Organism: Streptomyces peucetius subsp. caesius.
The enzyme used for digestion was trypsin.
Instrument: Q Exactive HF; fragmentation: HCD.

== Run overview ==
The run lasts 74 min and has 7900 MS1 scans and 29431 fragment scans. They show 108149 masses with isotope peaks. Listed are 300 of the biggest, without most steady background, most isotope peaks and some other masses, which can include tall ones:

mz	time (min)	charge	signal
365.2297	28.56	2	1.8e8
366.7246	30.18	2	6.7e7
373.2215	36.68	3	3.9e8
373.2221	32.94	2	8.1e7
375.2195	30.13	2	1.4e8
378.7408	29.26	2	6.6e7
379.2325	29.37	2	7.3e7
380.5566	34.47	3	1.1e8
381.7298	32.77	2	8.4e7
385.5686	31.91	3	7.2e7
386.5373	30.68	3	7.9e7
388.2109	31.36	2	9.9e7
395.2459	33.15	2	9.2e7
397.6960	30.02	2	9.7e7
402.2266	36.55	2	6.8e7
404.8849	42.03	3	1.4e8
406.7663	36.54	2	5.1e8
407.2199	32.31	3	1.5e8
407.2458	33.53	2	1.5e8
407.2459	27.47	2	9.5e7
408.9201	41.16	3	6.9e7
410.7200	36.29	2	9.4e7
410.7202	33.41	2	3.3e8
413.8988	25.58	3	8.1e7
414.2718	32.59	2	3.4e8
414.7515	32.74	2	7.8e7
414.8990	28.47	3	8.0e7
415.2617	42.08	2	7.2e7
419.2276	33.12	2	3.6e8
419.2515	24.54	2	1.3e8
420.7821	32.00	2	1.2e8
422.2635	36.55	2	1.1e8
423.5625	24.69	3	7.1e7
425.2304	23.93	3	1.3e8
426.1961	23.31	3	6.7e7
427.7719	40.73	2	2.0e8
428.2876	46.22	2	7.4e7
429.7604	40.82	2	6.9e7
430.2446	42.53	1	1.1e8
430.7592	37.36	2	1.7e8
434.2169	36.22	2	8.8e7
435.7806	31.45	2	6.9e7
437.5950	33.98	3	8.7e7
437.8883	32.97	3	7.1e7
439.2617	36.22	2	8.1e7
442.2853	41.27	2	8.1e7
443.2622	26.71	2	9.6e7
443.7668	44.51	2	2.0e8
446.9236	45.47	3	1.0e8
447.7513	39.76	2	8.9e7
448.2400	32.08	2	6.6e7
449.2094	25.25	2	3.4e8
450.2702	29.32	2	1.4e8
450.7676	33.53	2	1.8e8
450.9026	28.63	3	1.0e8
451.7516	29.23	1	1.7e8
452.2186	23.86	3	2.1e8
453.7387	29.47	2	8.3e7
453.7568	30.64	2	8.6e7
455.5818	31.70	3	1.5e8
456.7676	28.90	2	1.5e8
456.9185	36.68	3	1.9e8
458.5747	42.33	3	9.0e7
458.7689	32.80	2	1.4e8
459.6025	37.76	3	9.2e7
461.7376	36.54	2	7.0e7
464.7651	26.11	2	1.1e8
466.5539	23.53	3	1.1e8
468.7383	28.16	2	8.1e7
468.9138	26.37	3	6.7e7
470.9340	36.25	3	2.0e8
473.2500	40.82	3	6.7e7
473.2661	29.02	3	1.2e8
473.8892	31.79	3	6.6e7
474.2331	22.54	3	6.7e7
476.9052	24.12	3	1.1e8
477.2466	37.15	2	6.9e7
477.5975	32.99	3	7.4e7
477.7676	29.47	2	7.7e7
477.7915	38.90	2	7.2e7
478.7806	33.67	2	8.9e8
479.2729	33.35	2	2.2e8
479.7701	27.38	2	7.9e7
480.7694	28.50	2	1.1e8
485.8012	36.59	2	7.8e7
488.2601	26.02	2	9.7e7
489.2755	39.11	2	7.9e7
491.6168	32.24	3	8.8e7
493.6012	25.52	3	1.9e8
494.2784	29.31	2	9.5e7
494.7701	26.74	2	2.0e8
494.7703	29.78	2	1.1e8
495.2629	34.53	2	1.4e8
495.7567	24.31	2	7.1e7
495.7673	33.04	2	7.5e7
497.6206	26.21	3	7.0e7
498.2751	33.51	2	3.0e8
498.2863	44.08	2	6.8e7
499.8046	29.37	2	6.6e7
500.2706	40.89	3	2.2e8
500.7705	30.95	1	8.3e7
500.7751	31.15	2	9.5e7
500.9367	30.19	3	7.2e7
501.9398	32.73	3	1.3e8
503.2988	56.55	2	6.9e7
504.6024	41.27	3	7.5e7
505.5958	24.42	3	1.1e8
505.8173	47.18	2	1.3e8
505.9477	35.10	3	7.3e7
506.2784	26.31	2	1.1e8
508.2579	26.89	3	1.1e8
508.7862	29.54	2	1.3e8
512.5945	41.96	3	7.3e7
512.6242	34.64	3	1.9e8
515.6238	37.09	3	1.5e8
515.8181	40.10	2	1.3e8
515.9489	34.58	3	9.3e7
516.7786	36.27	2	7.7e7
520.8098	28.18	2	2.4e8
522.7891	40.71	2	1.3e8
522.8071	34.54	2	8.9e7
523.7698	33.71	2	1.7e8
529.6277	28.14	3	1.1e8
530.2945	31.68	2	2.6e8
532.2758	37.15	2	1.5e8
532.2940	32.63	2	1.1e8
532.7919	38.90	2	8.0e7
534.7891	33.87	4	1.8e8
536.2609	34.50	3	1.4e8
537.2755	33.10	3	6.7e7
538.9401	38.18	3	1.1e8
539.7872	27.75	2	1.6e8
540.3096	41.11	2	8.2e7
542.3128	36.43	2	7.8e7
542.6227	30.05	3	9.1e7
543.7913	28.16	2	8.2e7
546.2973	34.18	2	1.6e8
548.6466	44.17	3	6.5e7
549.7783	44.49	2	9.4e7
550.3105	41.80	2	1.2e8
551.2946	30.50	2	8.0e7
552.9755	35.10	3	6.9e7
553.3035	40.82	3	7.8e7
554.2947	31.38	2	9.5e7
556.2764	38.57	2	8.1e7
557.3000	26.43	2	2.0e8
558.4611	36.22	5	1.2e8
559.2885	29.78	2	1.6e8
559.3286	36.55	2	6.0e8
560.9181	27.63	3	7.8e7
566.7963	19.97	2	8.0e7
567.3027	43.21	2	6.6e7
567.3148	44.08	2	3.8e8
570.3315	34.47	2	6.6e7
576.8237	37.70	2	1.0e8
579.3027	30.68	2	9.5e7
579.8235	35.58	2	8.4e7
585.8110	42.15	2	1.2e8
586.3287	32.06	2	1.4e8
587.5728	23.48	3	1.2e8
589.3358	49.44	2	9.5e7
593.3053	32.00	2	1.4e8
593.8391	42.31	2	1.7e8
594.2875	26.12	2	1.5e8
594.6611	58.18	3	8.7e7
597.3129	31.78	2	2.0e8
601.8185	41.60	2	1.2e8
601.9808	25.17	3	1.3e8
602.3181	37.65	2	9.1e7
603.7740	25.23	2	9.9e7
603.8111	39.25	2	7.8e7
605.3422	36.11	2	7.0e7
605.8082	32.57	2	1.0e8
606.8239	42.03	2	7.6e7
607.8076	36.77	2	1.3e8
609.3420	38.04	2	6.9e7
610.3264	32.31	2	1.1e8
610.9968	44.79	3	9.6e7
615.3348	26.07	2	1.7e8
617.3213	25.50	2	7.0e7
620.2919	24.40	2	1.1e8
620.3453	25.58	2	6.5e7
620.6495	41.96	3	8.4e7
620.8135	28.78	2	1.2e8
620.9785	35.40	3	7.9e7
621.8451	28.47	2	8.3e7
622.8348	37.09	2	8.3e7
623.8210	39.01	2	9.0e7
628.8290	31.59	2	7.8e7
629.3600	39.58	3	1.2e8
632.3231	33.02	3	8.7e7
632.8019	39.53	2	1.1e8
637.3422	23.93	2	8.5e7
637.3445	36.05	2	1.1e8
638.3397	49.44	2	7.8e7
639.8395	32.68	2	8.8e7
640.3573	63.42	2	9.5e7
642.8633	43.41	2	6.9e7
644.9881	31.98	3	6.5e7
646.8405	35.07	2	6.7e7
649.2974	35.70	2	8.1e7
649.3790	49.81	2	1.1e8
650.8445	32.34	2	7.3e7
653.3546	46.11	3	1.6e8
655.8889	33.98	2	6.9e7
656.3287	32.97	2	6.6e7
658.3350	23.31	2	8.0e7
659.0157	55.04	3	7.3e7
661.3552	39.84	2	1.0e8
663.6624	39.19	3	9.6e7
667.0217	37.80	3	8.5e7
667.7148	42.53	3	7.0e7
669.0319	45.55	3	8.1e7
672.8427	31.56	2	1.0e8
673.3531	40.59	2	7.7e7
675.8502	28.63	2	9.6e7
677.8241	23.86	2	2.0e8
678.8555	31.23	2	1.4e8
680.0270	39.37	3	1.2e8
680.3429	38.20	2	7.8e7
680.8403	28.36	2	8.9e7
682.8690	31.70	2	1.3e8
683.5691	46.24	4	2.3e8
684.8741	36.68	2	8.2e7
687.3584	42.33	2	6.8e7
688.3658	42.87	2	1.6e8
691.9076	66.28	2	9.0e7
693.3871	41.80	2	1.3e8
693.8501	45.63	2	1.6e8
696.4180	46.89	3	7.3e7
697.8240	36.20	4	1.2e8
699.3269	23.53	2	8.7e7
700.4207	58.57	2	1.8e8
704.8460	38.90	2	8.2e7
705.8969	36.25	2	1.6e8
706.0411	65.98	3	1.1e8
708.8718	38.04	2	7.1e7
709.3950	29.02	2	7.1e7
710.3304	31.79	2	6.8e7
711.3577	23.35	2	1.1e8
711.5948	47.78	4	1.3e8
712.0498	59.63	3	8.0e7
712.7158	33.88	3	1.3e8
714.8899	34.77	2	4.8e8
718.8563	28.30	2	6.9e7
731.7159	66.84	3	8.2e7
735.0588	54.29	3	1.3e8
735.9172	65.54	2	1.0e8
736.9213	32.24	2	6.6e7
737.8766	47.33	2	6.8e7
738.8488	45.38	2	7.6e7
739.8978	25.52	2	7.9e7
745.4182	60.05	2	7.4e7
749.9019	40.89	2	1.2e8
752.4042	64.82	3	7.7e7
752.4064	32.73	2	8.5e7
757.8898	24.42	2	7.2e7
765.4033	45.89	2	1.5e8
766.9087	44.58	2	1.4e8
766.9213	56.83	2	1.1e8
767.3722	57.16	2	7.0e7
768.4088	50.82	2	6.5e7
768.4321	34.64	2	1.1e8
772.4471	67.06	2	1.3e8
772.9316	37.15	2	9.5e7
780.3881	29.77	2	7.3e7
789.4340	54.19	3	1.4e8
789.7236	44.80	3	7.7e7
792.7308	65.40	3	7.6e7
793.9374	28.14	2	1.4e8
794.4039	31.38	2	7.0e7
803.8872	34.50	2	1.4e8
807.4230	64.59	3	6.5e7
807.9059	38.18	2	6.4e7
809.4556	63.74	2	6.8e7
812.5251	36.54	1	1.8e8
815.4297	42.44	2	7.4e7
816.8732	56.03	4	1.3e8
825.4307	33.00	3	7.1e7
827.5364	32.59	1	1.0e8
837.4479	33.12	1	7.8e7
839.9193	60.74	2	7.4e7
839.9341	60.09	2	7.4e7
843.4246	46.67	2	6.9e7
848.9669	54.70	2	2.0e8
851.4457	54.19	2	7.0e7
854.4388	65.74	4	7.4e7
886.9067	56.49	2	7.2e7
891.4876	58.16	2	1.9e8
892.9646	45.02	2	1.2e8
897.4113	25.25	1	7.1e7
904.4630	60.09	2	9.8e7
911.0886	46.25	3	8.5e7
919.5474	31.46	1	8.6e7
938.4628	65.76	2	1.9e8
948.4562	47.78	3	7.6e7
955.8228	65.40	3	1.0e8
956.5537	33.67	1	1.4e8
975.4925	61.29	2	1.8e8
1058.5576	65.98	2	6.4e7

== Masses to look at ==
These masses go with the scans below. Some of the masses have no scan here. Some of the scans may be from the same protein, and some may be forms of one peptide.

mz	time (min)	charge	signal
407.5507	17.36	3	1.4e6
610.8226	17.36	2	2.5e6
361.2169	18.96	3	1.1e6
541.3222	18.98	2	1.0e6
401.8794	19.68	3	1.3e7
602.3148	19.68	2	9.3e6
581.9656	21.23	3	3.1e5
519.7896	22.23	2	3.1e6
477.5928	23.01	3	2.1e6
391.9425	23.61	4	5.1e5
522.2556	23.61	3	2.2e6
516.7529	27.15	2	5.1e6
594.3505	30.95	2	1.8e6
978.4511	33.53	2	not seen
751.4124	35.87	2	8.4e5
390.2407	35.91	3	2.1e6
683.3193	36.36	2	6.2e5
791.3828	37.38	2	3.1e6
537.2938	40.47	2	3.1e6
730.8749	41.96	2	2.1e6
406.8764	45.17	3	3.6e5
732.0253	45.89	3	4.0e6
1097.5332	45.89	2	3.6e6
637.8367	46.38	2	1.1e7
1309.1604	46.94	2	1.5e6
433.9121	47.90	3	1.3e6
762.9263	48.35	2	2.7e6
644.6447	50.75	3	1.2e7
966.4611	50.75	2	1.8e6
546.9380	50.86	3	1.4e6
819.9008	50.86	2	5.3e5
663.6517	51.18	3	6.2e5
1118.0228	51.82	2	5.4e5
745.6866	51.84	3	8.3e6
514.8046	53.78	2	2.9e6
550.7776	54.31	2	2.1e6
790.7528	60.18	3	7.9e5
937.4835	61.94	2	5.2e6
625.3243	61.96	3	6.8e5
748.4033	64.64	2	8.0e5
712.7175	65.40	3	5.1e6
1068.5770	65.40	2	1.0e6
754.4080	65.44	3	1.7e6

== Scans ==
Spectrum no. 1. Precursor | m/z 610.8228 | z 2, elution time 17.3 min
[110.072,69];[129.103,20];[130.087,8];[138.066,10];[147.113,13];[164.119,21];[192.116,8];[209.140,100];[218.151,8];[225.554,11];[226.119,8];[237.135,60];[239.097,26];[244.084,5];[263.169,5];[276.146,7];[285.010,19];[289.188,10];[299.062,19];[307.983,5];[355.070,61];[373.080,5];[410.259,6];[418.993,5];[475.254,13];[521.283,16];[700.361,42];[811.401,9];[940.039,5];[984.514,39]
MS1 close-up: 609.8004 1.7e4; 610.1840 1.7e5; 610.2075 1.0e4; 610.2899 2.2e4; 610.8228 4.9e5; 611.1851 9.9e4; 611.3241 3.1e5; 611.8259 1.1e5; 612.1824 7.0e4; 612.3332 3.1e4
Annotated peaks: 110.072 Imm-H | 129.103 y1-H2O+ | 130.087 y1-NH3+ | 147.113 y1+ | 209.140 a2+ | 218.151 y2+ | 226.119 internal-QP | 237.135 b2+ | 276.146 b3-H2O+ | 289.188 y3+ | 475.254 y5+ | 521.283 b5+ | 700.361 y7+ | 811.401 y8-NH3+ | 984.514 y10+
Proposed sequence: HVGVQPQGEAAK [0.99]

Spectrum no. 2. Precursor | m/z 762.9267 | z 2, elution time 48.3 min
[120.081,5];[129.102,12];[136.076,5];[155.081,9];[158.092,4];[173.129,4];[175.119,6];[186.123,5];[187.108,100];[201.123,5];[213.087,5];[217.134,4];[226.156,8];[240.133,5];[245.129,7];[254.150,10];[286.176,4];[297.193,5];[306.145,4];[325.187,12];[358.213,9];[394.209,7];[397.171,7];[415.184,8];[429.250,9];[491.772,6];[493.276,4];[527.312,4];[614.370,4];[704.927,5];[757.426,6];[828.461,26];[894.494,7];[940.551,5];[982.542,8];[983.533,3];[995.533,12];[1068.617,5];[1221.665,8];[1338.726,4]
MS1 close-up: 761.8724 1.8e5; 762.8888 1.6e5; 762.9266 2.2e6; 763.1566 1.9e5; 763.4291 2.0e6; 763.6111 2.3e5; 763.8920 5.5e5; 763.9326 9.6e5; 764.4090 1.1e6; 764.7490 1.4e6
Annotated peaks: 120.081 Imm-F | 155.081 internal-PG | 186.123 internal-GK | 187.108 y2+ | 217.134 internal-PF-CO | 226.156 internal-KP | 245.129 internal-PF | 254.150 internal-PGV | 286.176 y3+ | 325.187 internal-APGV | 358.213 internal-PFL | 429.250 internal-PFLA | 491.772 b10++ | 757.426 b7+ | 828.461 b8+ | 982.542 b10+ | 1221.665 b13-H2O+
Proposed sequence: VN[Deamidated]GKPFLAPGVASVPA [0.80]

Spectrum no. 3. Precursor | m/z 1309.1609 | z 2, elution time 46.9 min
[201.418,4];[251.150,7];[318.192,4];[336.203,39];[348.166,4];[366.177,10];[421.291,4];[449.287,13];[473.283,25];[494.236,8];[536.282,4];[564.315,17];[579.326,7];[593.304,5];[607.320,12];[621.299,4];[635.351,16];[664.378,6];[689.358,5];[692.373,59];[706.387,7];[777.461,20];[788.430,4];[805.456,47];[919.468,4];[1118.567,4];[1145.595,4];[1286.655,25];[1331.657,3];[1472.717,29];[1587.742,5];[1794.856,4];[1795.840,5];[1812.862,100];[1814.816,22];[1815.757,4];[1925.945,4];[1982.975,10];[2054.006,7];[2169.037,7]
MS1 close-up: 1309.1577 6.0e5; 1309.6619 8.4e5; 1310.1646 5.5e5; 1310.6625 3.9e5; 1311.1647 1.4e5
Annotated peaks: no assignments
Proposed sequence: none found

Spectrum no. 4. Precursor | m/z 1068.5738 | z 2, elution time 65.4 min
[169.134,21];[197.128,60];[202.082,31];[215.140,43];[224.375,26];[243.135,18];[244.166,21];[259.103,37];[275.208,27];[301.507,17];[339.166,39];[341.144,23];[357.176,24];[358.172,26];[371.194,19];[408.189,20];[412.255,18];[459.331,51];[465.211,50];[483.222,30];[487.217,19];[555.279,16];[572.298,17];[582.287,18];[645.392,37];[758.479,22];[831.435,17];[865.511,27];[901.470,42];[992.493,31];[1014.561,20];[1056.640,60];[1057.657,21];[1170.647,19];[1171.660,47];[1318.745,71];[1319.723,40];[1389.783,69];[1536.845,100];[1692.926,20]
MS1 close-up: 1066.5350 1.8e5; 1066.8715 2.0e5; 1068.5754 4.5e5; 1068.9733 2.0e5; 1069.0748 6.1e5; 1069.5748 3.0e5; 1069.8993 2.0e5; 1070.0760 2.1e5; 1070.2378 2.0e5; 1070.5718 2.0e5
Annotated peaks: 202.082 internal-NS | 215.140 a2+ | 243.135 b2+ | 259.103 internal-NSG | 275.208 y2+ | 339.166 b3-H2O+ | 357.176 b3+ | 358.172 internal-NSGV | 371.194 internal-LADA | 412.255 internal-GQLL | 459.331 y4+ | 483.222 b5-H2O+ | 582.287 b6-H2O+ | 645.392 y6+ | 758.479 y7+ | 1056.640 y10+ | 1171.660 y11+ | 1318.745 y12+ | 1389.783 y13+ | 1536.845 y14+ | 1692.926 y16+
Proposed sequence: EINSGVFAFDGQLLADALKK [0.99]

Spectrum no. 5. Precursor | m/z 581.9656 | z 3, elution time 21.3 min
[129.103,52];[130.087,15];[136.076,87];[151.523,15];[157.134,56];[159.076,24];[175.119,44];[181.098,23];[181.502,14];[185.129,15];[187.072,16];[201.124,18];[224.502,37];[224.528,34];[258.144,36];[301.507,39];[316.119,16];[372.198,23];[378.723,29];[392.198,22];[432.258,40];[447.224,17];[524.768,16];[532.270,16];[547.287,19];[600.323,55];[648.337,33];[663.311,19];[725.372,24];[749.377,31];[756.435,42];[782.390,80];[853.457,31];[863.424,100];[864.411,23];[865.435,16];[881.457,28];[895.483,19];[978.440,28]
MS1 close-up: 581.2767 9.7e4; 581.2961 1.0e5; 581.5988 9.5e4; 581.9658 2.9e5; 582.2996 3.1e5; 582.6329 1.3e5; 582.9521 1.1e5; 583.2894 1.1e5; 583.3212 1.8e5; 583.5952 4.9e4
Annotated peaks: no assignments
Proposed sequence: none found

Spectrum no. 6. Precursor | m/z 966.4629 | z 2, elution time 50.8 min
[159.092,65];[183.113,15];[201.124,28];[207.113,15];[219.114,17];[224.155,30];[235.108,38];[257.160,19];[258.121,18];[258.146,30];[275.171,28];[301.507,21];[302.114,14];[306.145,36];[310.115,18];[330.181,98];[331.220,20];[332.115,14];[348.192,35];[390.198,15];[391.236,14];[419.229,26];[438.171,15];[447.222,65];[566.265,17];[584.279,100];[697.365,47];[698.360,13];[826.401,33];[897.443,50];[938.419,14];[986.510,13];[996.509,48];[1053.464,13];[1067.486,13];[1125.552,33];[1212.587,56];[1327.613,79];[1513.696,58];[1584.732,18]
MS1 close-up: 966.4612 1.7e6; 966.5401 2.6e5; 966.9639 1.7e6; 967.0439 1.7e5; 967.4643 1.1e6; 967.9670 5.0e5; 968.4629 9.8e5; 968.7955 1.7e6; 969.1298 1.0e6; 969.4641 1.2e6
Annotated peaks: 159.092 Imm-W | 183.113 b2-H2O+ | 201.124 b2+ | 207.113 internal-SF-CO | 219.114 internal-FA | 235.108 internal-SF | 257.160 y2-H2O+ | 258.146 y2-NH3+ | 275.171 y2+ | 302.114 internal-WD | 306.145 internal-SFA | 310.115 internal-HGD | 330.181 b3-H2O+ | 348.192 b3+ | 390.198 y3+ | 391.236 a4+ | 419.229 b4+ | 438.171 internal-HGDQ | 447.222 y4+ | 566.265 y5-H2O+ | 584.279 y5+ | 697.365 y6+ | 826.401 y7+ | 897.443 y8+ | 996.509 y9+ | 1125.552 y10+ | 1212.587 y11+ | 1327.613 y12+ | 1513.696 y13+ | 1584.732 y14+
Proposed sequence: ISFAWDSEVAEIHGDQK [0.99]

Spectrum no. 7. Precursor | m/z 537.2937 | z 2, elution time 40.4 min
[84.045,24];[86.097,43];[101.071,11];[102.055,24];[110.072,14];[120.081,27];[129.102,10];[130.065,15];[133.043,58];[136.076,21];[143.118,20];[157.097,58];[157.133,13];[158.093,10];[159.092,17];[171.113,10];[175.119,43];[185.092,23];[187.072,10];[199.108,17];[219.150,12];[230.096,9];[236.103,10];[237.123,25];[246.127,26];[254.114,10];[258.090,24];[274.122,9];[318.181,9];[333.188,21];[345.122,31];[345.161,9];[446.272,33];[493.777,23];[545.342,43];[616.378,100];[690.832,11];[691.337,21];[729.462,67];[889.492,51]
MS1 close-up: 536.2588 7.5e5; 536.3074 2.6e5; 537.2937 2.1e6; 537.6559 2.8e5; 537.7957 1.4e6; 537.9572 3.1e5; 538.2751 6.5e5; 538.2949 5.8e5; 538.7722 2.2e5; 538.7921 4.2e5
Annotated peaks: 86.097 Imm-L/I | 133.043 Imm-C(cam) | 143.118 internal-AV-CO | 157.097 a2+ | 158.093 y1-NH3+ | 171.113 internal-AV | 175.119 y1+ | 185.092 b2+ | 230.096 internal-PC[Carbamidomethyl]-CO | 246.127 internal-C[Carbamidomethyl]L-CO | 258.090 internal-PC[Carbamidomethyl] | 274.122 internal-C[Carbamidomethyl]L | 333.188 y3+ | 345.122 b3+ | 345.161 internal-C[Carbamidomethyl]LA | 446.272 y4+ | 493.777 y9++ | 545.342 y5+ | 616.378 y6+ | 729.462 y7+ | 889.492 y8+
Proposed sequence: SPC[Carbamidomethyl]LAVLGTR [0.99]

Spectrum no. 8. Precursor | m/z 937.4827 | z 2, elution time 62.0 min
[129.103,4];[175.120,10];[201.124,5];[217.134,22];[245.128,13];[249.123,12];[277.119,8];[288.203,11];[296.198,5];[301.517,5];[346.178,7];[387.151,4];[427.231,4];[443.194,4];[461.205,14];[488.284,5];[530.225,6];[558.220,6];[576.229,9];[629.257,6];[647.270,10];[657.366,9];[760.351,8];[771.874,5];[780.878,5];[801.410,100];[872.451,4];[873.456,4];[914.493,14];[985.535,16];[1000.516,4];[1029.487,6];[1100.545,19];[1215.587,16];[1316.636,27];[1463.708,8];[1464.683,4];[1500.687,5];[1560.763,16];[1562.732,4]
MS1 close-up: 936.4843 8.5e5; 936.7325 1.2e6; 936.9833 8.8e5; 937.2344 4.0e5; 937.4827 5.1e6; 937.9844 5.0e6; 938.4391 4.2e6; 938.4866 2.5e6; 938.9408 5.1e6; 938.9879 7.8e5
Annotated peaks: 175.120 y1+ | 201.124 b2+ | 217.134 internal-PF-CO | 245.128 internal-PF | 249.123 internal-FT | 288.203 y2+ | 296.198 b3-H2O+ | 346.178 internal-PFT | 461.205 internal-PFTD | 488.284 y4+ | 576.229 internal-PFTDD | 647.270 internal-PFTDDA | 771.874 y14-H2O++ | 780.878 y14++ | 801.410 y7+ | 914.493 y8+ | 985.535 y9+ | 1215.587 y11+ | 1316.636 y12+ | 1463.708 y13+ | 1560.763 y14+
Proposed sequence: LSLPFTDDAIPSEAELR [0.99]

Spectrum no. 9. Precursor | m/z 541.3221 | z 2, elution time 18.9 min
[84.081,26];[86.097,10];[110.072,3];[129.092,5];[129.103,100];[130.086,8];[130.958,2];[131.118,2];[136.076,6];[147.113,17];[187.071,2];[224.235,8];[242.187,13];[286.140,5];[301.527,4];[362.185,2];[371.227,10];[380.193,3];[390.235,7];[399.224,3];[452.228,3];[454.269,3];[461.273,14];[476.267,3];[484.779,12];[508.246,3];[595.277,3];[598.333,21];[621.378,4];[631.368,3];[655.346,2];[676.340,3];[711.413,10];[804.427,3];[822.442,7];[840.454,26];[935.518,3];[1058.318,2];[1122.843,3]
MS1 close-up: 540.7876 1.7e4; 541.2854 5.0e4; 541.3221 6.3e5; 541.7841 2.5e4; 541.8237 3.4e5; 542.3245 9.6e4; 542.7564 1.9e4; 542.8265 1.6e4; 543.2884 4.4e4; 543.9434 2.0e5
Annotated peaks: 84.081 Imm-K-NH3 | 86.097 Imm-L/I | 110.072 Imm-H | 129.103 y1-H2O+ | 130.086 y1-NH3+ | 147.113 y1+ | 242.187 b2+ | 362.185 internal-EIH-H2O | 371.227 b3+ | 380.193 internal-EIH | 390.235 y4+ | 461.273 y5+ | 476.267 y9-NH3++ | 484.779 y9++ | 598.333 y6+ | 621.378 b5+ | 711.413 y7+ | 822.442 y8-H2O+ | 840.454 y8+ | 935.518 b9+
Proposed sequence: LKEIHAGSVK [0.99]

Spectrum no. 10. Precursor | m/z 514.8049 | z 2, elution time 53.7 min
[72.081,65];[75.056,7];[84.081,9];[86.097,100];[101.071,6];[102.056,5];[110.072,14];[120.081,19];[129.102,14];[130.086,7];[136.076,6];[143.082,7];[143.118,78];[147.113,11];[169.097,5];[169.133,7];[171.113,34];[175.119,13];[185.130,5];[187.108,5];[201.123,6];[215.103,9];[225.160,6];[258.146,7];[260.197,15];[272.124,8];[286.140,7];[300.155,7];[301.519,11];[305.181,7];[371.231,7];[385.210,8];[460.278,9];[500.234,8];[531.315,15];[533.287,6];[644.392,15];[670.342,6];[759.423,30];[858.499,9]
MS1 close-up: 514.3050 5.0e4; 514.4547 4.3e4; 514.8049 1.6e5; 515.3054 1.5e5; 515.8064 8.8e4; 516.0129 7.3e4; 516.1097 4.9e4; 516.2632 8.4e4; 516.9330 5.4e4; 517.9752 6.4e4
Annotated peaks: 72.081 Imm-V | 84.081 Imm-K-NH3 | 86.097 Imm-L/I | 102.056 Imm-E | 129.102 y1-H2O+ | 130.086 y1-NH3+ | 143.082 internal-AA | 143.118 a2+ | 147.113 y1+ | 171.113 b2+ | 185.130 internal-LA | 187.108 internal-VD-CO | 215.103 internal-VD | 260.197 y2+ | 272.124 internal-AAE | 300.155 internal-DLA | 371.231 y3-H2O+ | 385.210 b4+ | 460.278 y4+ | 531.315 y5+ | 644.392 y6+ | 759.423 y7+ | 858.499 y8+
Proposed sequence: GLVDLAAELK [0.99]

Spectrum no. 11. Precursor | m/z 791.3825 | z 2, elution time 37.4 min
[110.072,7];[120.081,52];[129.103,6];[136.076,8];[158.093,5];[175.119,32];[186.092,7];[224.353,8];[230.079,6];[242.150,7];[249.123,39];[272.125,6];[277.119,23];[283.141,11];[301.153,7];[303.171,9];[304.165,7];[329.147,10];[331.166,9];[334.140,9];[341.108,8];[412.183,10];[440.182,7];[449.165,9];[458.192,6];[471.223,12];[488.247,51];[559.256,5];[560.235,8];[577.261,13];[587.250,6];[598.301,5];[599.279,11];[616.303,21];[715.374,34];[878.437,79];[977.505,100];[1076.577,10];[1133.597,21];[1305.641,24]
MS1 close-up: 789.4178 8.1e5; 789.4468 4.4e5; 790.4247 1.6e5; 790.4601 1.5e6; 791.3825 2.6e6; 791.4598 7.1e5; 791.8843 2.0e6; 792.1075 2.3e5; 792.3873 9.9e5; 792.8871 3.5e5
Annotated peaks: 120.081 Imm-F | 136.076 Imm-Y | 158.093 y1-NH3+ | 175.119 y1+ | 230.079 internal-GDG | 249.123 a2+ | 272.125 internal-DGV | 277.119 b2+ | 304.165 y2+ | 329.147 internal-GDGV | 334.140 b3+ | 449.165 b4+ | 471.223 y4-NH3+ | 488.247 y4+ | 587.250 b6-H2O+ | 598.301 y5-H2O+ | 599.279 y5-NH3+ | 616.303 y5+ | 715.374 y6+ | 878.437 y7+ | 977.505 y8+ | 1076.577 y9+ | 1133.597 y10+ | 1305.641 y12+
Proposed sequence: FEGDGVVYVQPSER [0.99]

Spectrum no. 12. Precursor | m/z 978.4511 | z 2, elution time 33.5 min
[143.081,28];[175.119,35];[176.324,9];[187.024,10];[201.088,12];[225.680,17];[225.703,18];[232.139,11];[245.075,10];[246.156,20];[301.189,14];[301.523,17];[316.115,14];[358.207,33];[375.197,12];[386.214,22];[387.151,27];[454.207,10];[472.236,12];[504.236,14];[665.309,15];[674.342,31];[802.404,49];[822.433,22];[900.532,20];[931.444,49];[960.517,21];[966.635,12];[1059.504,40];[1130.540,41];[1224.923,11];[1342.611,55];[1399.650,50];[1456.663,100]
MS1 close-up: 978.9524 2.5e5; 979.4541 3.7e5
Annotated peaks: 143.081 b2+ | 175.119 y1+ | 201.088 internal-AE | 245.075 internal-ED | 246.156 y2+ | 316.115 internal-AED | 375.197 y3+ | 387.151 b4+ | 504.236 y4+ | 674.342 y6+ | 802.404 y8+ | 931.444 y9+ | 1059.504 y10+ | 1130.540 y11+ | 1342.611 y13+ | 1399.650 y14+ | 1456.663 y15+
Proposed sequence: AAEDLGGPDAQEGAGLEEAR [0.99]

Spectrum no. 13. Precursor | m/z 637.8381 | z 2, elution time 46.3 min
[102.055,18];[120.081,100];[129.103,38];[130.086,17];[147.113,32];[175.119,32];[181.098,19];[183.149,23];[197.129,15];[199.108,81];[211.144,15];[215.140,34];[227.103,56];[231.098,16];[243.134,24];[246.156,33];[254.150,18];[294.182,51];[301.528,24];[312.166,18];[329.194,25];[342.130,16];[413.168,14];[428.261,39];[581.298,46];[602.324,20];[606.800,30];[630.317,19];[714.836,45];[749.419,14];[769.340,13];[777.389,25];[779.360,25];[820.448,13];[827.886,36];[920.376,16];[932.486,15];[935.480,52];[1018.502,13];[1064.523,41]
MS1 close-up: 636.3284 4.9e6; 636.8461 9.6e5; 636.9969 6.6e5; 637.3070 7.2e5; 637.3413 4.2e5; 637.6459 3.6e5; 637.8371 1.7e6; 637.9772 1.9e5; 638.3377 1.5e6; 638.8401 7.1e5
Annotated peaks: 102.055 Imm-E | 120.081 Imm-F | 129.103 y1-H2O+ | 130.086 y1-NH3+ | 147.113 y1+ | 183.149 a2+ | 211.144 b2+ | 294.182 y2+ | 342.130 internal-PED | 413.168 internal-PEDA | 581.298 y10++ | 749.419 y6+ | 769.340 b7+ | 820.448 y7+ | 935.480 y8+ | 1064.523 y9+
Proposed sequence: LPEDADQLVFK [0.99]

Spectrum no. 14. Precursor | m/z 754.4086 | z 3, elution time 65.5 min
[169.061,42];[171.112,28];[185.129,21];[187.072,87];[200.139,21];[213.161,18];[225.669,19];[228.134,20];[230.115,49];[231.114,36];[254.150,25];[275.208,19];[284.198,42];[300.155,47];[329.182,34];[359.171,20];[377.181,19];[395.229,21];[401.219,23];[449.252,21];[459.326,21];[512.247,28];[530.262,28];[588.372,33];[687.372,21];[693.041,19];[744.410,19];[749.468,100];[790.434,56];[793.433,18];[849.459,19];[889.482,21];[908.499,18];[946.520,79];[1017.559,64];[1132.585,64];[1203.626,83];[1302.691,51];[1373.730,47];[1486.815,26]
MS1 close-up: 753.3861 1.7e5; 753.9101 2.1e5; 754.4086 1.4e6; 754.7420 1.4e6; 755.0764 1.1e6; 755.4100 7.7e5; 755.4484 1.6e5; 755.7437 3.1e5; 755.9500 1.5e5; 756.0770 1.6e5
Annotated peaks: 169.061 b2-H2O+ | 171.112 internal-GL | 185.129 internal-LA | 187.072 b2+ | 200.139 internal-QV-CO | 213.161 internal-VL | 228.134 internal-QV | 230.115 internal-TQ | 275.208 y2+ | 284.198 internal-VLA | 300.155 b3+ | 329.182 internal-TQV | 359.171 internal-FTQ-H2O | 377.181 internal-FTQ | 459.326 y4+ | 530.262 b5-H2O+ | 588.372 y5+ | 687.372 y14++ | 790.434 y7+ | 946.520 y9+ | 1017.559 y10+ | 1132.585 y11+ | 1203.626 y12+ | 1302.691 y13+ | 1373.730 y14+ | 1486.815 y15+
Proposed sequence: EGLFTQVLAVADAGVSDEALKK [0.99]

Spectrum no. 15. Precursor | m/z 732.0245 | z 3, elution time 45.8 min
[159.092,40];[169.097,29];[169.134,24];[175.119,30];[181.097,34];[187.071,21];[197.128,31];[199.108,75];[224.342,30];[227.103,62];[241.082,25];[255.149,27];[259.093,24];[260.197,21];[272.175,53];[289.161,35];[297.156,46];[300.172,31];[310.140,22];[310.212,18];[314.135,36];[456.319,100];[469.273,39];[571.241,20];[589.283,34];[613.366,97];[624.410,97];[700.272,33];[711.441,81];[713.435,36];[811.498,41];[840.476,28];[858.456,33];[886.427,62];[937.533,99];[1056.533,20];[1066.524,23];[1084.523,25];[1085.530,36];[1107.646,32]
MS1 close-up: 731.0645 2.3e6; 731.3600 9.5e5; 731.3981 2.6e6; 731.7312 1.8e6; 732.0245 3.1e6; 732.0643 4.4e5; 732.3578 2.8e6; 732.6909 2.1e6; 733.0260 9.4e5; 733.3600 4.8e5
Annotated peaks: 159.092 Imm-W | 260.197 y2+ | 272.175 a2+ | 300.172 b2+ | 310.212 internal-PVL | 314.135 internal-PES | 456.319 y4+ | 469.273 y9++ | 571.241 internal-PTEGGE | 624.410 y6+ | 711.441 y7+ | 840.476 y8+ | 937.533 y9+
Proposed sequence: WIEEPTEGGEEPESPAPVLK [0.90]

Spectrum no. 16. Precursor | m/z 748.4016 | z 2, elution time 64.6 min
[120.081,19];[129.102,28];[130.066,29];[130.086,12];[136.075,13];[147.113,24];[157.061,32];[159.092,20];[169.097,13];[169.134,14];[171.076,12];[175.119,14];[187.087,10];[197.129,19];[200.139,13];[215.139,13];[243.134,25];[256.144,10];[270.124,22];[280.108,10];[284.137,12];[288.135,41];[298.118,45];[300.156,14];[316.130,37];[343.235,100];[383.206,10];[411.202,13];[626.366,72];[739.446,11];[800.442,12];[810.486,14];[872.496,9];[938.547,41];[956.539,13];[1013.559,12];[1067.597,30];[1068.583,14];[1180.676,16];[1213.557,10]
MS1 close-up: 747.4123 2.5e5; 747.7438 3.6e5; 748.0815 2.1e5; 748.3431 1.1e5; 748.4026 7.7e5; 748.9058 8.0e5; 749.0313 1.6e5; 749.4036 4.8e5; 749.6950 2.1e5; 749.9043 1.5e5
Annotated peaks: 129.102 y1-H2O+ | 130.086 y1-NH3+ | 147.113 y1+ | 159.092 Imm-W | 169.134 internal-PV-CO | 197.129 internal-PV | 215.139 internal-LE-CO | 243.134 internal-LE | 288.135 a2+ | 298.118 b2-H2O+ | 300.156 internal-LEG | 316.130 b2+ | 343.235 y3+ | 383.206 internal-WPV | 411.202 b3-H2O+ | 626.366 y5+ | 739.446 y6+ | 810.486 y7+ | 938.547 y9+ | 1067.597 y10+ | 1180.676 y11+
Proposed sequence: EWLEGAALPWPVK [0.99]

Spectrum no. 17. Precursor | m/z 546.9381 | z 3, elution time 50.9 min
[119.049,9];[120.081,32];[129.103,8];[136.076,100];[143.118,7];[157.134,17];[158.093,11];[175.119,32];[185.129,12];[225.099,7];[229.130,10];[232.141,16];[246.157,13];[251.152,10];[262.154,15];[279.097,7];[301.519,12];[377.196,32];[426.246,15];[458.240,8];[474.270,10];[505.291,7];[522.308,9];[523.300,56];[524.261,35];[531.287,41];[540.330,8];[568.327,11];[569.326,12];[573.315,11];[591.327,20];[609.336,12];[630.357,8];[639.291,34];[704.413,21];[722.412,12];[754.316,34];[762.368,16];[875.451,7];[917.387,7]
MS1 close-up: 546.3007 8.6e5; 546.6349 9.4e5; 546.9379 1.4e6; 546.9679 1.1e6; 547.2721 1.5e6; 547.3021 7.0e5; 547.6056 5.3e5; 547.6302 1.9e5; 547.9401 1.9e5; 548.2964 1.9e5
Annotated peaks: 120.081 Imm-F | 136.076 Imm-Y | 157.134 a2+ | 158.093 y1-NH3+ | 175.119 y1+ | 185.129 b2+ | 225.099 internal-HS | 229.130 y2-NH3+ | 246.157 y2+ | 251.152 internal-IH | 279.097 internal-YD | 377.196 y3+ | 522.308 b5+ | 524.261 y4+ | 591.327 b6-H2O+ | 609.336 b6+ | 639.291 y5+ | 704.413 b7-H2O+ | 722.412 b7+ | 754.316 y6+ | 917.387 y7+
Proposed sequence: ALIHSSIYDDFMAR [0.99]
Another precursor seems to contribute: FLHGLPGVDAVGLEGR (3+, m/z 546.30): 232.141 y2+ | 474.270 y4+ | 531.287 y5+ | 568.327 b5+ | 630.357 y6+

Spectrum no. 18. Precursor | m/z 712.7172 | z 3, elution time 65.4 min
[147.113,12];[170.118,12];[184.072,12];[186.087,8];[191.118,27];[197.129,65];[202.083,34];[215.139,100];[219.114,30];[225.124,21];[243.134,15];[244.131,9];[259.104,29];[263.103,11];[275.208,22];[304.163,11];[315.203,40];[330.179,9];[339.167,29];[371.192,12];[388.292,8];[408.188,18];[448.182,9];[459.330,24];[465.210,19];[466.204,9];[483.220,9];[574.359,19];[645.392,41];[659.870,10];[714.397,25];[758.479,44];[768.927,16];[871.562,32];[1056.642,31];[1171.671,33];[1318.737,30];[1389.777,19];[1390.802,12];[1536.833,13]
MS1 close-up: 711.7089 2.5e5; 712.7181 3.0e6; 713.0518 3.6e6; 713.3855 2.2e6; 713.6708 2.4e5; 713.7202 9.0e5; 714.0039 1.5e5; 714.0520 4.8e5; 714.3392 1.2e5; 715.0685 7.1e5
The same neutral mass as scan 4, at another charge and at about the same time. The peaks in common include scan 4's y4+, y6+, y7+, y10+, y11+, y12+, y13+ and y14+.
Annotated peaks: 147.113 y1+ | 184.072 internal-NS-H2O | 186.087 internal-GQ | 191.118 internal-FA-CO | 202.083 internal-NS | 215.139 a2+ | 219.114 internal-FA | 225.124 b2-H2O+ | 243.134 b2+ | 244.131 internal-SGV | 259.104 internal-NSG | 263.103 internal-FD | 275.208 y2+ | 304.163 internal-GVF | 339.167 b3-H2O+ | 371.192 internal-LADA | 388.292 y3+ | 448.182 internal-FDGQ | 459.330 y4+ | 483.220 b5-H2O+ | 574.359 y5+ | 645.392 y6+ | 659.870 y12++ | 758.479 y7+ | 768.927 y14++ | 871.562 y8+ | 1056.642 y10+ | 1171.671 y11+ | 1318.737 y12+ | 1389.777 y13+ | 1536.833 y14+
Proposed sequence: EINSGVFAFDGQLLADALKK [0.99]

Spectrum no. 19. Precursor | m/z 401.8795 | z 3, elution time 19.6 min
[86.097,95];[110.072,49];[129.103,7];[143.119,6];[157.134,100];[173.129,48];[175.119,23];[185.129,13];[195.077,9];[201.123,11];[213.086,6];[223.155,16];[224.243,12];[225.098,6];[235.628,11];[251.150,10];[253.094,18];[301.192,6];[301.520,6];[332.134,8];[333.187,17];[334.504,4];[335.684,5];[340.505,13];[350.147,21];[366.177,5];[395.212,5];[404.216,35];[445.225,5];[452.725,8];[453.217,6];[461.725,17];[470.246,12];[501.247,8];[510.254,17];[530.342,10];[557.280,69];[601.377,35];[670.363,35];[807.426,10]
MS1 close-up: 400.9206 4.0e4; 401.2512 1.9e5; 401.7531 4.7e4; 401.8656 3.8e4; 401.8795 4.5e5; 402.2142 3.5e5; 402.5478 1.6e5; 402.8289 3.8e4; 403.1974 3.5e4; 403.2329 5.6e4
Annotated peaks: 86.097 Imm-L/I | 110.072 Imm-H | 157.134 a2+ | 173.129 internal-IS-CO | 175.119 y1+ | 185.129 b2+ | 201.123 internal-IS | 213.086 internal-PD | 223.155 internal-HI-CO | 225.098 internal-SH | 235.628 y4++ | 251.150 internal-HI | 253.094 internal-DH | 333.187 y3+ | 335.684 y6++ | 340.505 y9+++ | 350.147 internal-PDH | 366.177 internal-DHI | 395.212 y7-H2O++ | 404.216 y7++ | 452.725 y8-H2O++ | 453.217 y4-NH3+ | 461.725 y8++ | 470.246 y4+ | 501.247 y9-H2O++ | 510.254 y9++ | 557.280 y5+ | 670.363 y6+ | 807.426 y7+
Proposed sequence: AIPDHISHGTR [0.99]

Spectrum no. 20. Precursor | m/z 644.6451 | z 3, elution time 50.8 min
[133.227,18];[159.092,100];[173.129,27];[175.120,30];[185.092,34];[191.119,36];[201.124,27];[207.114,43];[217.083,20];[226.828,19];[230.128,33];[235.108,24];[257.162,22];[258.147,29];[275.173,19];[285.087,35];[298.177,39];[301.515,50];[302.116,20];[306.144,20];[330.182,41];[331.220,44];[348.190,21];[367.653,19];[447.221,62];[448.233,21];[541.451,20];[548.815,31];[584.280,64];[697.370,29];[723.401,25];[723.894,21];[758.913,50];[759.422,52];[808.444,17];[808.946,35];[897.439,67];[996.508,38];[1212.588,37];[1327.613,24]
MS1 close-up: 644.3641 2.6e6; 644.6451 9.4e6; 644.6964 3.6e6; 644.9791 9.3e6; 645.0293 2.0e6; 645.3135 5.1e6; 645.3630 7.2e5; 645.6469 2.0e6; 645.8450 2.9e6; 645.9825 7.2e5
The same neutral mass as scan 6, at another charge and at about the same time. Shared peaks include scan 6's y2+, y4+, y5+, y6+, y8+, y9+, y11+ and y12+.
Annotated peaks: 159.092 Imm-W | 173.129 a2+ | 201.124 b2+ | 207.114 internal-SF-CO | 217.083 internal-SE | 235.108 internal-SF | 257.162 y2-H2O+ | 258.147 y2-NH3+ | 275.173 y2+ | 302.116 internal-WD | 306.144 internal-SFA | 330.182 b3-H2O+ | 348.190 b3+ | 447.221 y4+ | 584.280 y5+ | 697.370 y6+ | 897.439 y8+ | 996.508 y9+ | 1212.588 y11+ | 1327.613 y12+
Proposed sequence: ISFAWDSEVAEIHGDQK [0.99]

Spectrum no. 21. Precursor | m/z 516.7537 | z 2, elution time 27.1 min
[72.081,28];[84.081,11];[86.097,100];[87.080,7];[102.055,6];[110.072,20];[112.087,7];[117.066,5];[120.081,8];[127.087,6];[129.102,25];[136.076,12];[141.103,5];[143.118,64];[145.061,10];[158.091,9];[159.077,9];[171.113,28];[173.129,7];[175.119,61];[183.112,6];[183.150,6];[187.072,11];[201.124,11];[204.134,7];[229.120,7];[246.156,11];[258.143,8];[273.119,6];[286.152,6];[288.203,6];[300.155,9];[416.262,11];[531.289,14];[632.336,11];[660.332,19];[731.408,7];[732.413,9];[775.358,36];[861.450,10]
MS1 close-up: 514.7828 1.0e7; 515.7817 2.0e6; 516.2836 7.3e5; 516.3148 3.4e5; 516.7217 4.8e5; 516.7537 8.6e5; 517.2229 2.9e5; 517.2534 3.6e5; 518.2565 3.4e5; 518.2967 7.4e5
Annotated peaks: 86.097 Imm-L/I | 102.055 Imm-E | 112.087 Imm-R-NH3 | 117.066 a2+ | 143.118 internal-GL-CO | 145.061 b2+ | 158.091 y1-NH3+ | 171.113 internal-GL | 175.119 y1+ | 201.124 internal-LD-CO | 229.120 internal-LD | 258.143 b3+ | 288.203 y2+ | 416.262 y3+ | 531.289 y4+ | 660.332 y5+ | 775.358 y6+
Proposed sequence: SGLDEDQLR [0.99]

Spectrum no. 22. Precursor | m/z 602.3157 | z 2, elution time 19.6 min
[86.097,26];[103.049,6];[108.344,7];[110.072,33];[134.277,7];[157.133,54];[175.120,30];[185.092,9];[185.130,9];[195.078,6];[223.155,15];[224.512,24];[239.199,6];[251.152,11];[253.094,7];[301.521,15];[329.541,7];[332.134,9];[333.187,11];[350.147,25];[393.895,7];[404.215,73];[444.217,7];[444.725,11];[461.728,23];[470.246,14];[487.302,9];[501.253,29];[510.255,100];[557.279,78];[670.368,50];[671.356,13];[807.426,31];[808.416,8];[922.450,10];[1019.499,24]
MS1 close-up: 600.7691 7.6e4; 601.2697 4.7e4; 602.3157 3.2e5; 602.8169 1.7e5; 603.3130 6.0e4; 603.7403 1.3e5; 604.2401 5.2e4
The same neutral mass as scan 19, in a different charge state and at about the same time. Recurring here: that scan's y3+, y4+, y5+, y6+, y7+, y7++, y8++ and y9++.
Annotated peaks: 86.097 Imm-L/I | 110.072 Imm-H | 157.133 a2+ | 175.120 y1+ | 185.130 b2+ | 223.155 internal-HI-CO | 251.152 internal-HI | 253.094 internal-DH | 333.187 y3+ | 350.147 internal-PDH | 404.215 y7++ | 461.728 y8++ | 470.246 y4+ | 501.253 y9-H2O++ | 510.255 y9++ | 557.279 y5+ | 670.368 y6+ | 807.426 y7+ | 922.450 y8+ | 1019.499 y9+
Proposed sequence: AIPDHISHGTR [0.99]

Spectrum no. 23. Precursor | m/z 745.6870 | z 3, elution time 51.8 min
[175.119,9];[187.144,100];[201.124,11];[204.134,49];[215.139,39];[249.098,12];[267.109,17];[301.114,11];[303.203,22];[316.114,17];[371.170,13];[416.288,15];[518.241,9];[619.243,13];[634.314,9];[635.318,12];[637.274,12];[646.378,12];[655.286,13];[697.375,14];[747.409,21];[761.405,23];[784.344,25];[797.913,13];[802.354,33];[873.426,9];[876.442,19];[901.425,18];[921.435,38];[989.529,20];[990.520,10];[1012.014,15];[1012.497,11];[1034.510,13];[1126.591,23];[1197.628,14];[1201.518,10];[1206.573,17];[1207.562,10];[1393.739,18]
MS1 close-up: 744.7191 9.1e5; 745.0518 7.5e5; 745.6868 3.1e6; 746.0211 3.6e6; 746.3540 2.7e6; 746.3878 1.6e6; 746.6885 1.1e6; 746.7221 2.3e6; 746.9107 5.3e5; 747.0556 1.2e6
Annotated peaks: 204.134 y2+ | 249.098 b2-H2O+ | 267.109 b2+ | 301.114 internal-QGD | 303.203 y3+ | 416.288 y4+ | 635.318 internal-PGFSFV | 637.274 b6-H2O+ | 646.378 y6+ | 655.286 b6+ | 761.405 y7+ | 784.344 b7-H2O+ | 802.354 b7+ | 873.426 a8+ | 901.425 b8+ | 921.435 y8+ | 1201.518 b11+ | 1206.573 y11+
Proposed sequence: EHPGFSFVQGDIC[Carbamidomethyl]DTELVGK [0.99]

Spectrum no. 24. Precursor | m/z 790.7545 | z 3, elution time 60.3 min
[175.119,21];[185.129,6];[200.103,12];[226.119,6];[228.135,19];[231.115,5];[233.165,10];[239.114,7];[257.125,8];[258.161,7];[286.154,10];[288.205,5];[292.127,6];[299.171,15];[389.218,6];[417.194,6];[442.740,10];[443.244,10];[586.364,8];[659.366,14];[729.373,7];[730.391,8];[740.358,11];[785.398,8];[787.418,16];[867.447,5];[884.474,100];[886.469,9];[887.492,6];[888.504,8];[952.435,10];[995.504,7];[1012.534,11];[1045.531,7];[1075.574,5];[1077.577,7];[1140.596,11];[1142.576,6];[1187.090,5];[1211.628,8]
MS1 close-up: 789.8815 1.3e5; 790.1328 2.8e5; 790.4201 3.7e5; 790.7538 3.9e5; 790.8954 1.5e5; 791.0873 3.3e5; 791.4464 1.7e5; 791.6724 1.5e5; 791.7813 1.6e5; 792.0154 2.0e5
Annotated peaks: 175.119 y1+ | 185.129 internal-LA | 200.103 internal-QA | 226.119 internal-QP | 228.135 b2+ | 257.125 internal-QQ | 288.205 y2+ | 299.171 b3+ | 442.740 y9++ | 443.244 y9++ M+1 | 659.366 y6+ | 730.391 y7+ | 785.398 b9-H2O+ | 787.418 y8+ | 867.447 y9-NH3+ | 884.474 y9+ | 995.504 y10-NH3+ | 1012.534 y10+ | 1045.531 b11+ | 1140.596 y11+ | 1211.628 y12+
Proposed sequence: VQAFAGAASLELAQQPGAGGAWLR as its M+1 isotope [0.99]

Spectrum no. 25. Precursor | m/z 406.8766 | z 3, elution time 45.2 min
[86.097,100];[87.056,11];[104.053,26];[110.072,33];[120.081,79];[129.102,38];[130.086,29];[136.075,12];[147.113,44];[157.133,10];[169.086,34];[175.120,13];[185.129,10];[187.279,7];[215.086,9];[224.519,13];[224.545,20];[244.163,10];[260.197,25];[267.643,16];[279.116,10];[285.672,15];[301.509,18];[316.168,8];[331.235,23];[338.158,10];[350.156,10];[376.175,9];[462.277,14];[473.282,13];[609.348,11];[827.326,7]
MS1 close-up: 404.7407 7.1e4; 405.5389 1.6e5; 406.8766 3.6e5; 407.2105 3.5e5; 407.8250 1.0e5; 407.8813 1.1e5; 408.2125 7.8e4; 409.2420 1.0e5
Annotated peaks: 86.097 Imm-L/I | 87.056 a2+ | 104.053 Imm-M | 110.072 Imm-H | 120.081 Imm-F | 129.102 y1-H2O+ | 130.086 y1-NH3+ | 147.113 y1+ | 157.133 internal-AL-CO | 185.129 internal-AL | 260.197 y2+ | 279.116 internal-MF | 316.168 internal-MAL | 331.235 y3+ | 350.156 internal-FMA | 462.277 y4+ | 609.348 y5+
Proposed sequence: GGNHIMFMALK [0.95]

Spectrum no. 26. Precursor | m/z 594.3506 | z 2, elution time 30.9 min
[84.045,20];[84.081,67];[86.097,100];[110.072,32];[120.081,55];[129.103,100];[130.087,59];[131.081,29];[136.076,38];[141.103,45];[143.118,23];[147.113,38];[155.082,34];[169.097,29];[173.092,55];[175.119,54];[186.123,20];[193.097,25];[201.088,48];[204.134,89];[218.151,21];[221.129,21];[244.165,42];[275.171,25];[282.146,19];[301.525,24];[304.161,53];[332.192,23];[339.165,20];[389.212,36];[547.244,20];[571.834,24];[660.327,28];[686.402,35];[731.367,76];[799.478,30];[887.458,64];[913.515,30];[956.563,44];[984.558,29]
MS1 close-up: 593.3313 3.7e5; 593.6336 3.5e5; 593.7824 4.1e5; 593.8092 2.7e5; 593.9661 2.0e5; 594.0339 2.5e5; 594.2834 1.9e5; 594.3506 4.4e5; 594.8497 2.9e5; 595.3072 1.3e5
Annotated peaks: no assignments
Proposed sequence: unidentified

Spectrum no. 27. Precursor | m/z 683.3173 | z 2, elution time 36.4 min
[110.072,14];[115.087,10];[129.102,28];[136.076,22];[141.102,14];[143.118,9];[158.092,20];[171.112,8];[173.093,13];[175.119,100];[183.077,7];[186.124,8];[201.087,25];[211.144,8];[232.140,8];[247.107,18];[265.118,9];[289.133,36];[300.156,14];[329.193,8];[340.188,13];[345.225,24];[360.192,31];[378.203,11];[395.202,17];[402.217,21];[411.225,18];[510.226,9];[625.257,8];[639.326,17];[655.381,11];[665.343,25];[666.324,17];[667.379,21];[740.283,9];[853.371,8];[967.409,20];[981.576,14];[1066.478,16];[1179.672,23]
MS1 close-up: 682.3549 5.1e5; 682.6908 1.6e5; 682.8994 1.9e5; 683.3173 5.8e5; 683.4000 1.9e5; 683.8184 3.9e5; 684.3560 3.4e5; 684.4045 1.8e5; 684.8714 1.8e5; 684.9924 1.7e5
Annotated peaks: 136.076 Imm-Y | 143.118 internal-AV-CO | 158.092 y1-NH3+ | 171.112 internal-AV | 173.093 a2+ | 175.119 y1+ | 183.077 b2-H2O+ | 201.087 b2+ | 232.140 y2+ | 300.156 b3+ | 395.202 y3+ | 510.226 y4+ | 625.257 y5+ | 740.283 y6+ | 853.371 y7+ | 967.409 y8+ | 1066.478 y9+
Proposed sequence: EAVVNLDDDYGR [0.99]

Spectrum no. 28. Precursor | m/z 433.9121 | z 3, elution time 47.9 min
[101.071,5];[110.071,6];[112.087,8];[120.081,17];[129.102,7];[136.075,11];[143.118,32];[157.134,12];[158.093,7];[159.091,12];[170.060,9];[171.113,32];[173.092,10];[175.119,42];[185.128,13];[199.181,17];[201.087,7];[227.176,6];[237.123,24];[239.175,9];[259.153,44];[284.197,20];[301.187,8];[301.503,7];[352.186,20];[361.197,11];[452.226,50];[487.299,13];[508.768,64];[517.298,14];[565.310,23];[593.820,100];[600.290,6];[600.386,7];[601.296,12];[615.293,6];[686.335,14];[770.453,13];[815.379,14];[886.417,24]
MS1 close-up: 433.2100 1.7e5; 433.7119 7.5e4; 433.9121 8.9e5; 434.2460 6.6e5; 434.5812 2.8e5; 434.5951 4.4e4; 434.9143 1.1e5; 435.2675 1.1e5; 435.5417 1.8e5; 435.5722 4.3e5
Annotated peaks: 112.087 Imm-R-NH3 | 143.118 a2+ | 157.134 internal-LA-CO | 158.093 y1-NH3+ | 159.091 Imm-W | 171.113 b2+ | 173.092 internal-AE-CO | 175.119 y1+ | 185.128 internal-LA | 199.181 internal-LL-CO | 201.087 internal-AE | 227.176 internal-LL | 259.153 y3++ | 284.197 b3+ | 352.186 y5++ | 361.197 y2+ | 452.226 y7++ | 508.768 y8++ | 517.298 y3+ | 565.310 y9++ | 593.820 y10++ | 615.293 y4-NH3+ | 686.335 y5-NH3+ | 815.379 y6-NH3+ | 886.417 y7-NH3+
Proposed sequence: LGLLAEADRWR [0.99]

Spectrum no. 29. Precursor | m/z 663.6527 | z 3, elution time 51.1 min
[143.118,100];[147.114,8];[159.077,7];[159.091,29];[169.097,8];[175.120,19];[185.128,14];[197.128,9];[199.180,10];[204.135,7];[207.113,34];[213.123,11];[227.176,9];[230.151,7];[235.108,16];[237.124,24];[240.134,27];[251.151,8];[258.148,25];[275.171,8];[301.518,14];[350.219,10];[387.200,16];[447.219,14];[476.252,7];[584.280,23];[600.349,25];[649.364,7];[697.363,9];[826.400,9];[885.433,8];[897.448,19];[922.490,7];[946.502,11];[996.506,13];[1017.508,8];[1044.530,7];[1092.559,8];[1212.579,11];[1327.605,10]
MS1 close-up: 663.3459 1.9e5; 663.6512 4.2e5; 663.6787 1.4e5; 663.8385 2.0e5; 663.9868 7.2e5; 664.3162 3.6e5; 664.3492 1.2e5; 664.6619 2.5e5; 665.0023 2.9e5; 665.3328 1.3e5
Relative to scan 20, this peptide measures about 57.02 Da heavier. Shared peaks include that scan's y2+, y4+, y5+, y6+, y8+, y9+, y11+ and y12+. Shifted by that mass: that scan's b2+ to 258.148.
Annotated peaks: 143.118 a1+ | 147.114 y1+ | 159.091 Imm-W | 207.113 internal-SF-CO | 230.151 a2+ | 235.108 internal-SF | 240.134 b2-H2O+ | 251.151 internal-IH | 258.148 b2+ | 275.171 y2+ | 387.200 b3-H2O+ | 447.219 y4+ | 476.252 b4+ | 584.280 y5+ | 697.363 y6+ | 826.400 y7+ | 897.448 y8+ | 996.506 y9+ | 1212.579 y11+ | 1327.605 y12+
Proposed sequence: [Carbamidomethyl]-ISFAWDSEVAEIHGDQK [0.70]

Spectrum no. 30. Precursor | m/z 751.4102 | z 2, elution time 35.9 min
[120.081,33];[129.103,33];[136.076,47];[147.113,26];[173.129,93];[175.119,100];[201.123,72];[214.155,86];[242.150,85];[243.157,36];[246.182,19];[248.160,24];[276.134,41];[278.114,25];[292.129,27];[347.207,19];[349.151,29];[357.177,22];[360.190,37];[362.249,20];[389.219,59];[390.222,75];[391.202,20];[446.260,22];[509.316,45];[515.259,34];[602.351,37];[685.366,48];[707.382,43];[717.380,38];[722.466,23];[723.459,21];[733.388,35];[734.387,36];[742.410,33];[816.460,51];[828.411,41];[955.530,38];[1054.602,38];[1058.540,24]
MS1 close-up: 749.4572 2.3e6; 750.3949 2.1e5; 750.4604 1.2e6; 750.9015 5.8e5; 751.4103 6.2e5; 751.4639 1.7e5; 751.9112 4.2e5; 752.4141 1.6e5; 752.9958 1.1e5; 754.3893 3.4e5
Annotated peaks: 136.076 Imm-Y | 175.119 y1+ | 278.114 b3+ | 292.129 internal-GYA | 349.151 b4+ | 515.259 y4+ | 955.530 y8+ | 1054.602 y9+
Proposed sequence: GGYAVVNVKVPNER [0.99]

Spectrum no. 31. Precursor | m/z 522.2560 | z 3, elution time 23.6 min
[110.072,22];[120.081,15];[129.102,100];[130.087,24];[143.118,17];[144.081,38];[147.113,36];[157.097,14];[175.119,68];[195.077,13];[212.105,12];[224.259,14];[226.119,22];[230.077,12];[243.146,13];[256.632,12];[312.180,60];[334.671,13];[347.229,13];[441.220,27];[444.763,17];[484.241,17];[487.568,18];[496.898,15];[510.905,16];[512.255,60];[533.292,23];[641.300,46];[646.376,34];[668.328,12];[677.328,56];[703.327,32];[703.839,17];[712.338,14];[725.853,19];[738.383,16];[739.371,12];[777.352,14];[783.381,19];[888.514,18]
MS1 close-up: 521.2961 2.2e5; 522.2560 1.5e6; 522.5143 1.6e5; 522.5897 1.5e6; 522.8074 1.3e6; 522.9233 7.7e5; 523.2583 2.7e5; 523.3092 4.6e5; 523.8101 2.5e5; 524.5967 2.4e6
Annotated peaks: 110.072 Imm-H | 175.119 y1+ | 195.077 b2-NH3+ | 212.105 b2+ | 256.632 y4++ | 312.180 y2+ | 441.220 y3+ | 484.241 y13+++ | 512.255 y4+ | 641.300 y5+ | 668.328 y12-H2O++ | 677.328 y12++ | 712.338 y6+ | 725.853 y13++ | 783.381 y7+
Proposed sequence: NPADRLDAAEAEHR [0.99]

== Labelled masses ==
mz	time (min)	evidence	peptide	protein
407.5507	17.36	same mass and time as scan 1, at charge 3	HVGVQPQGEAAK	YcnI family protein (A0ABY6I8G4)
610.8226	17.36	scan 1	HVGVQPQGEAAK	YcnI family protein (A0ABY6I8G4)
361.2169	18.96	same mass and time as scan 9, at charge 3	LKEIHAGSVK	Bacterial proteasome activator (A0ABY6IHT4)
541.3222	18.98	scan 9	LKEIHAGSVK	Bacterial proteasome activator (A0ABY6IHT4)
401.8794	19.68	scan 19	AIPDHISHGTR	-
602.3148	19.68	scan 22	AIPDHISHGTR	-
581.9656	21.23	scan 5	not assigned	-
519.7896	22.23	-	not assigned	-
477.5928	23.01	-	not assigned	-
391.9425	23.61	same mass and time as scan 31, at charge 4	NPADRLDAAEAEHR	-
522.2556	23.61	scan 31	NPADRLDAAEAEHR	-
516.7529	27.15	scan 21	SGLDEDQLR	-
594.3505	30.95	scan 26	not assigned	-
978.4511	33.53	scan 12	AAEDLGGPDAQEGAGLEEAR	-
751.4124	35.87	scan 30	GGYAVVNVKVPNER	YcnI family protein (A0ABY6I8G4)
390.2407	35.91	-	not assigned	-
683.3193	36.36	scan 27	EAVVNLDDDYGR	-
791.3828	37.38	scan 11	FEGDGVVYVQPSER	-
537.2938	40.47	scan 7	SPC[Carbamidomethyl]LAVLGTR	-
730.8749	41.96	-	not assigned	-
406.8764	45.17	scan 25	GGNHIMFMALK	-
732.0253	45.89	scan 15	WIEEPTEGGEEPESPAPVLK	YcnI family protein (A0ABY6I8G4)
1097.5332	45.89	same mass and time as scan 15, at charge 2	WIEEPTEGGEEPESPAPVLK	YcnI family protein (A0ABY6I8G4)
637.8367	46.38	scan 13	LPEDADQLVFK	YcnI family protein (A0ABY6I8G4)
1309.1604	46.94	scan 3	not assigned	-
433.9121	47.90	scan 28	LGLLAEADRWR	-
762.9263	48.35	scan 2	VN[Deamidated]GKPFLAPGVASVPA (uncertain)	-
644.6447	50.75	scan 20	ISFAWDSEVAEIHGDQK	-
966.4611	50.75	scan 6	ISFAWDSEVAEIHGDQK	-
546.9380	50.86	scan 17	ALIHSSIYDDFMAR	-
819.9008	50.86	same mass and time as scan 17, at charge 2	ALIHSSIYDDFMAR	-
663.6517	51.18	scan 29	[Carbamidomethyl]-ISFAWDSEVAEIHGDQK (uncertain)	-
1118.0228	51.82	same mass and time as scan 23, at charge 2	EHPGFSFVQGDIC[Carbamidomethyl]DTELVGK	-
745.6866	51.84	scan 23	EHPGFSFVQGDIC[Carbamidomethyl]DTELVGK	-
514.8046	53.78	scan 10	GLVDLAAELK	-
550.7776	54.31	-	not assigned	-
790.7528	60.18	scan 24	VQAFAGAASLELAQQPGAGGAWLR as its M+1 isotope	-
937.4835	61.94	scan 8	LSLPFTDDAIPSEAELR	Bacterial proteasome activator (A0ABY6IHT4)
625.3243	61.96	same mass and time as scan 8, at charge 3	LSLPFTDDAIPSEAELR	Bacterial proteasome activator (A0ABY6IHT4)
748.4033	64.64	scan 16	EWLEGAALPWPVK	-
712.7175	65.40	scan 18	EINSGVFAFDGQLLADALKK	-
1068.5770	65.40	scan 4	EINSGVFAFDGQLLADALKK	-
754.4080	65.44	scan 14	EGLFTQVLAVADAGVSDEALKK	-

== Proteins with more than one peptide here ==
- Scans 1, 13, 15 and 30: 4 peptides of YcnI family protein (OGH68_18250, A0ABY6I8G4). These scans cover residues 27-52, 132-142 and 155-174 of its 247 residues.
- Scans 8 and 9: 2 peptides of Bacterial proteasome activator (OGH68_18915, A0ABY6IHT4). These scans cover residues 74-83 and 100-116 of its 178 residues.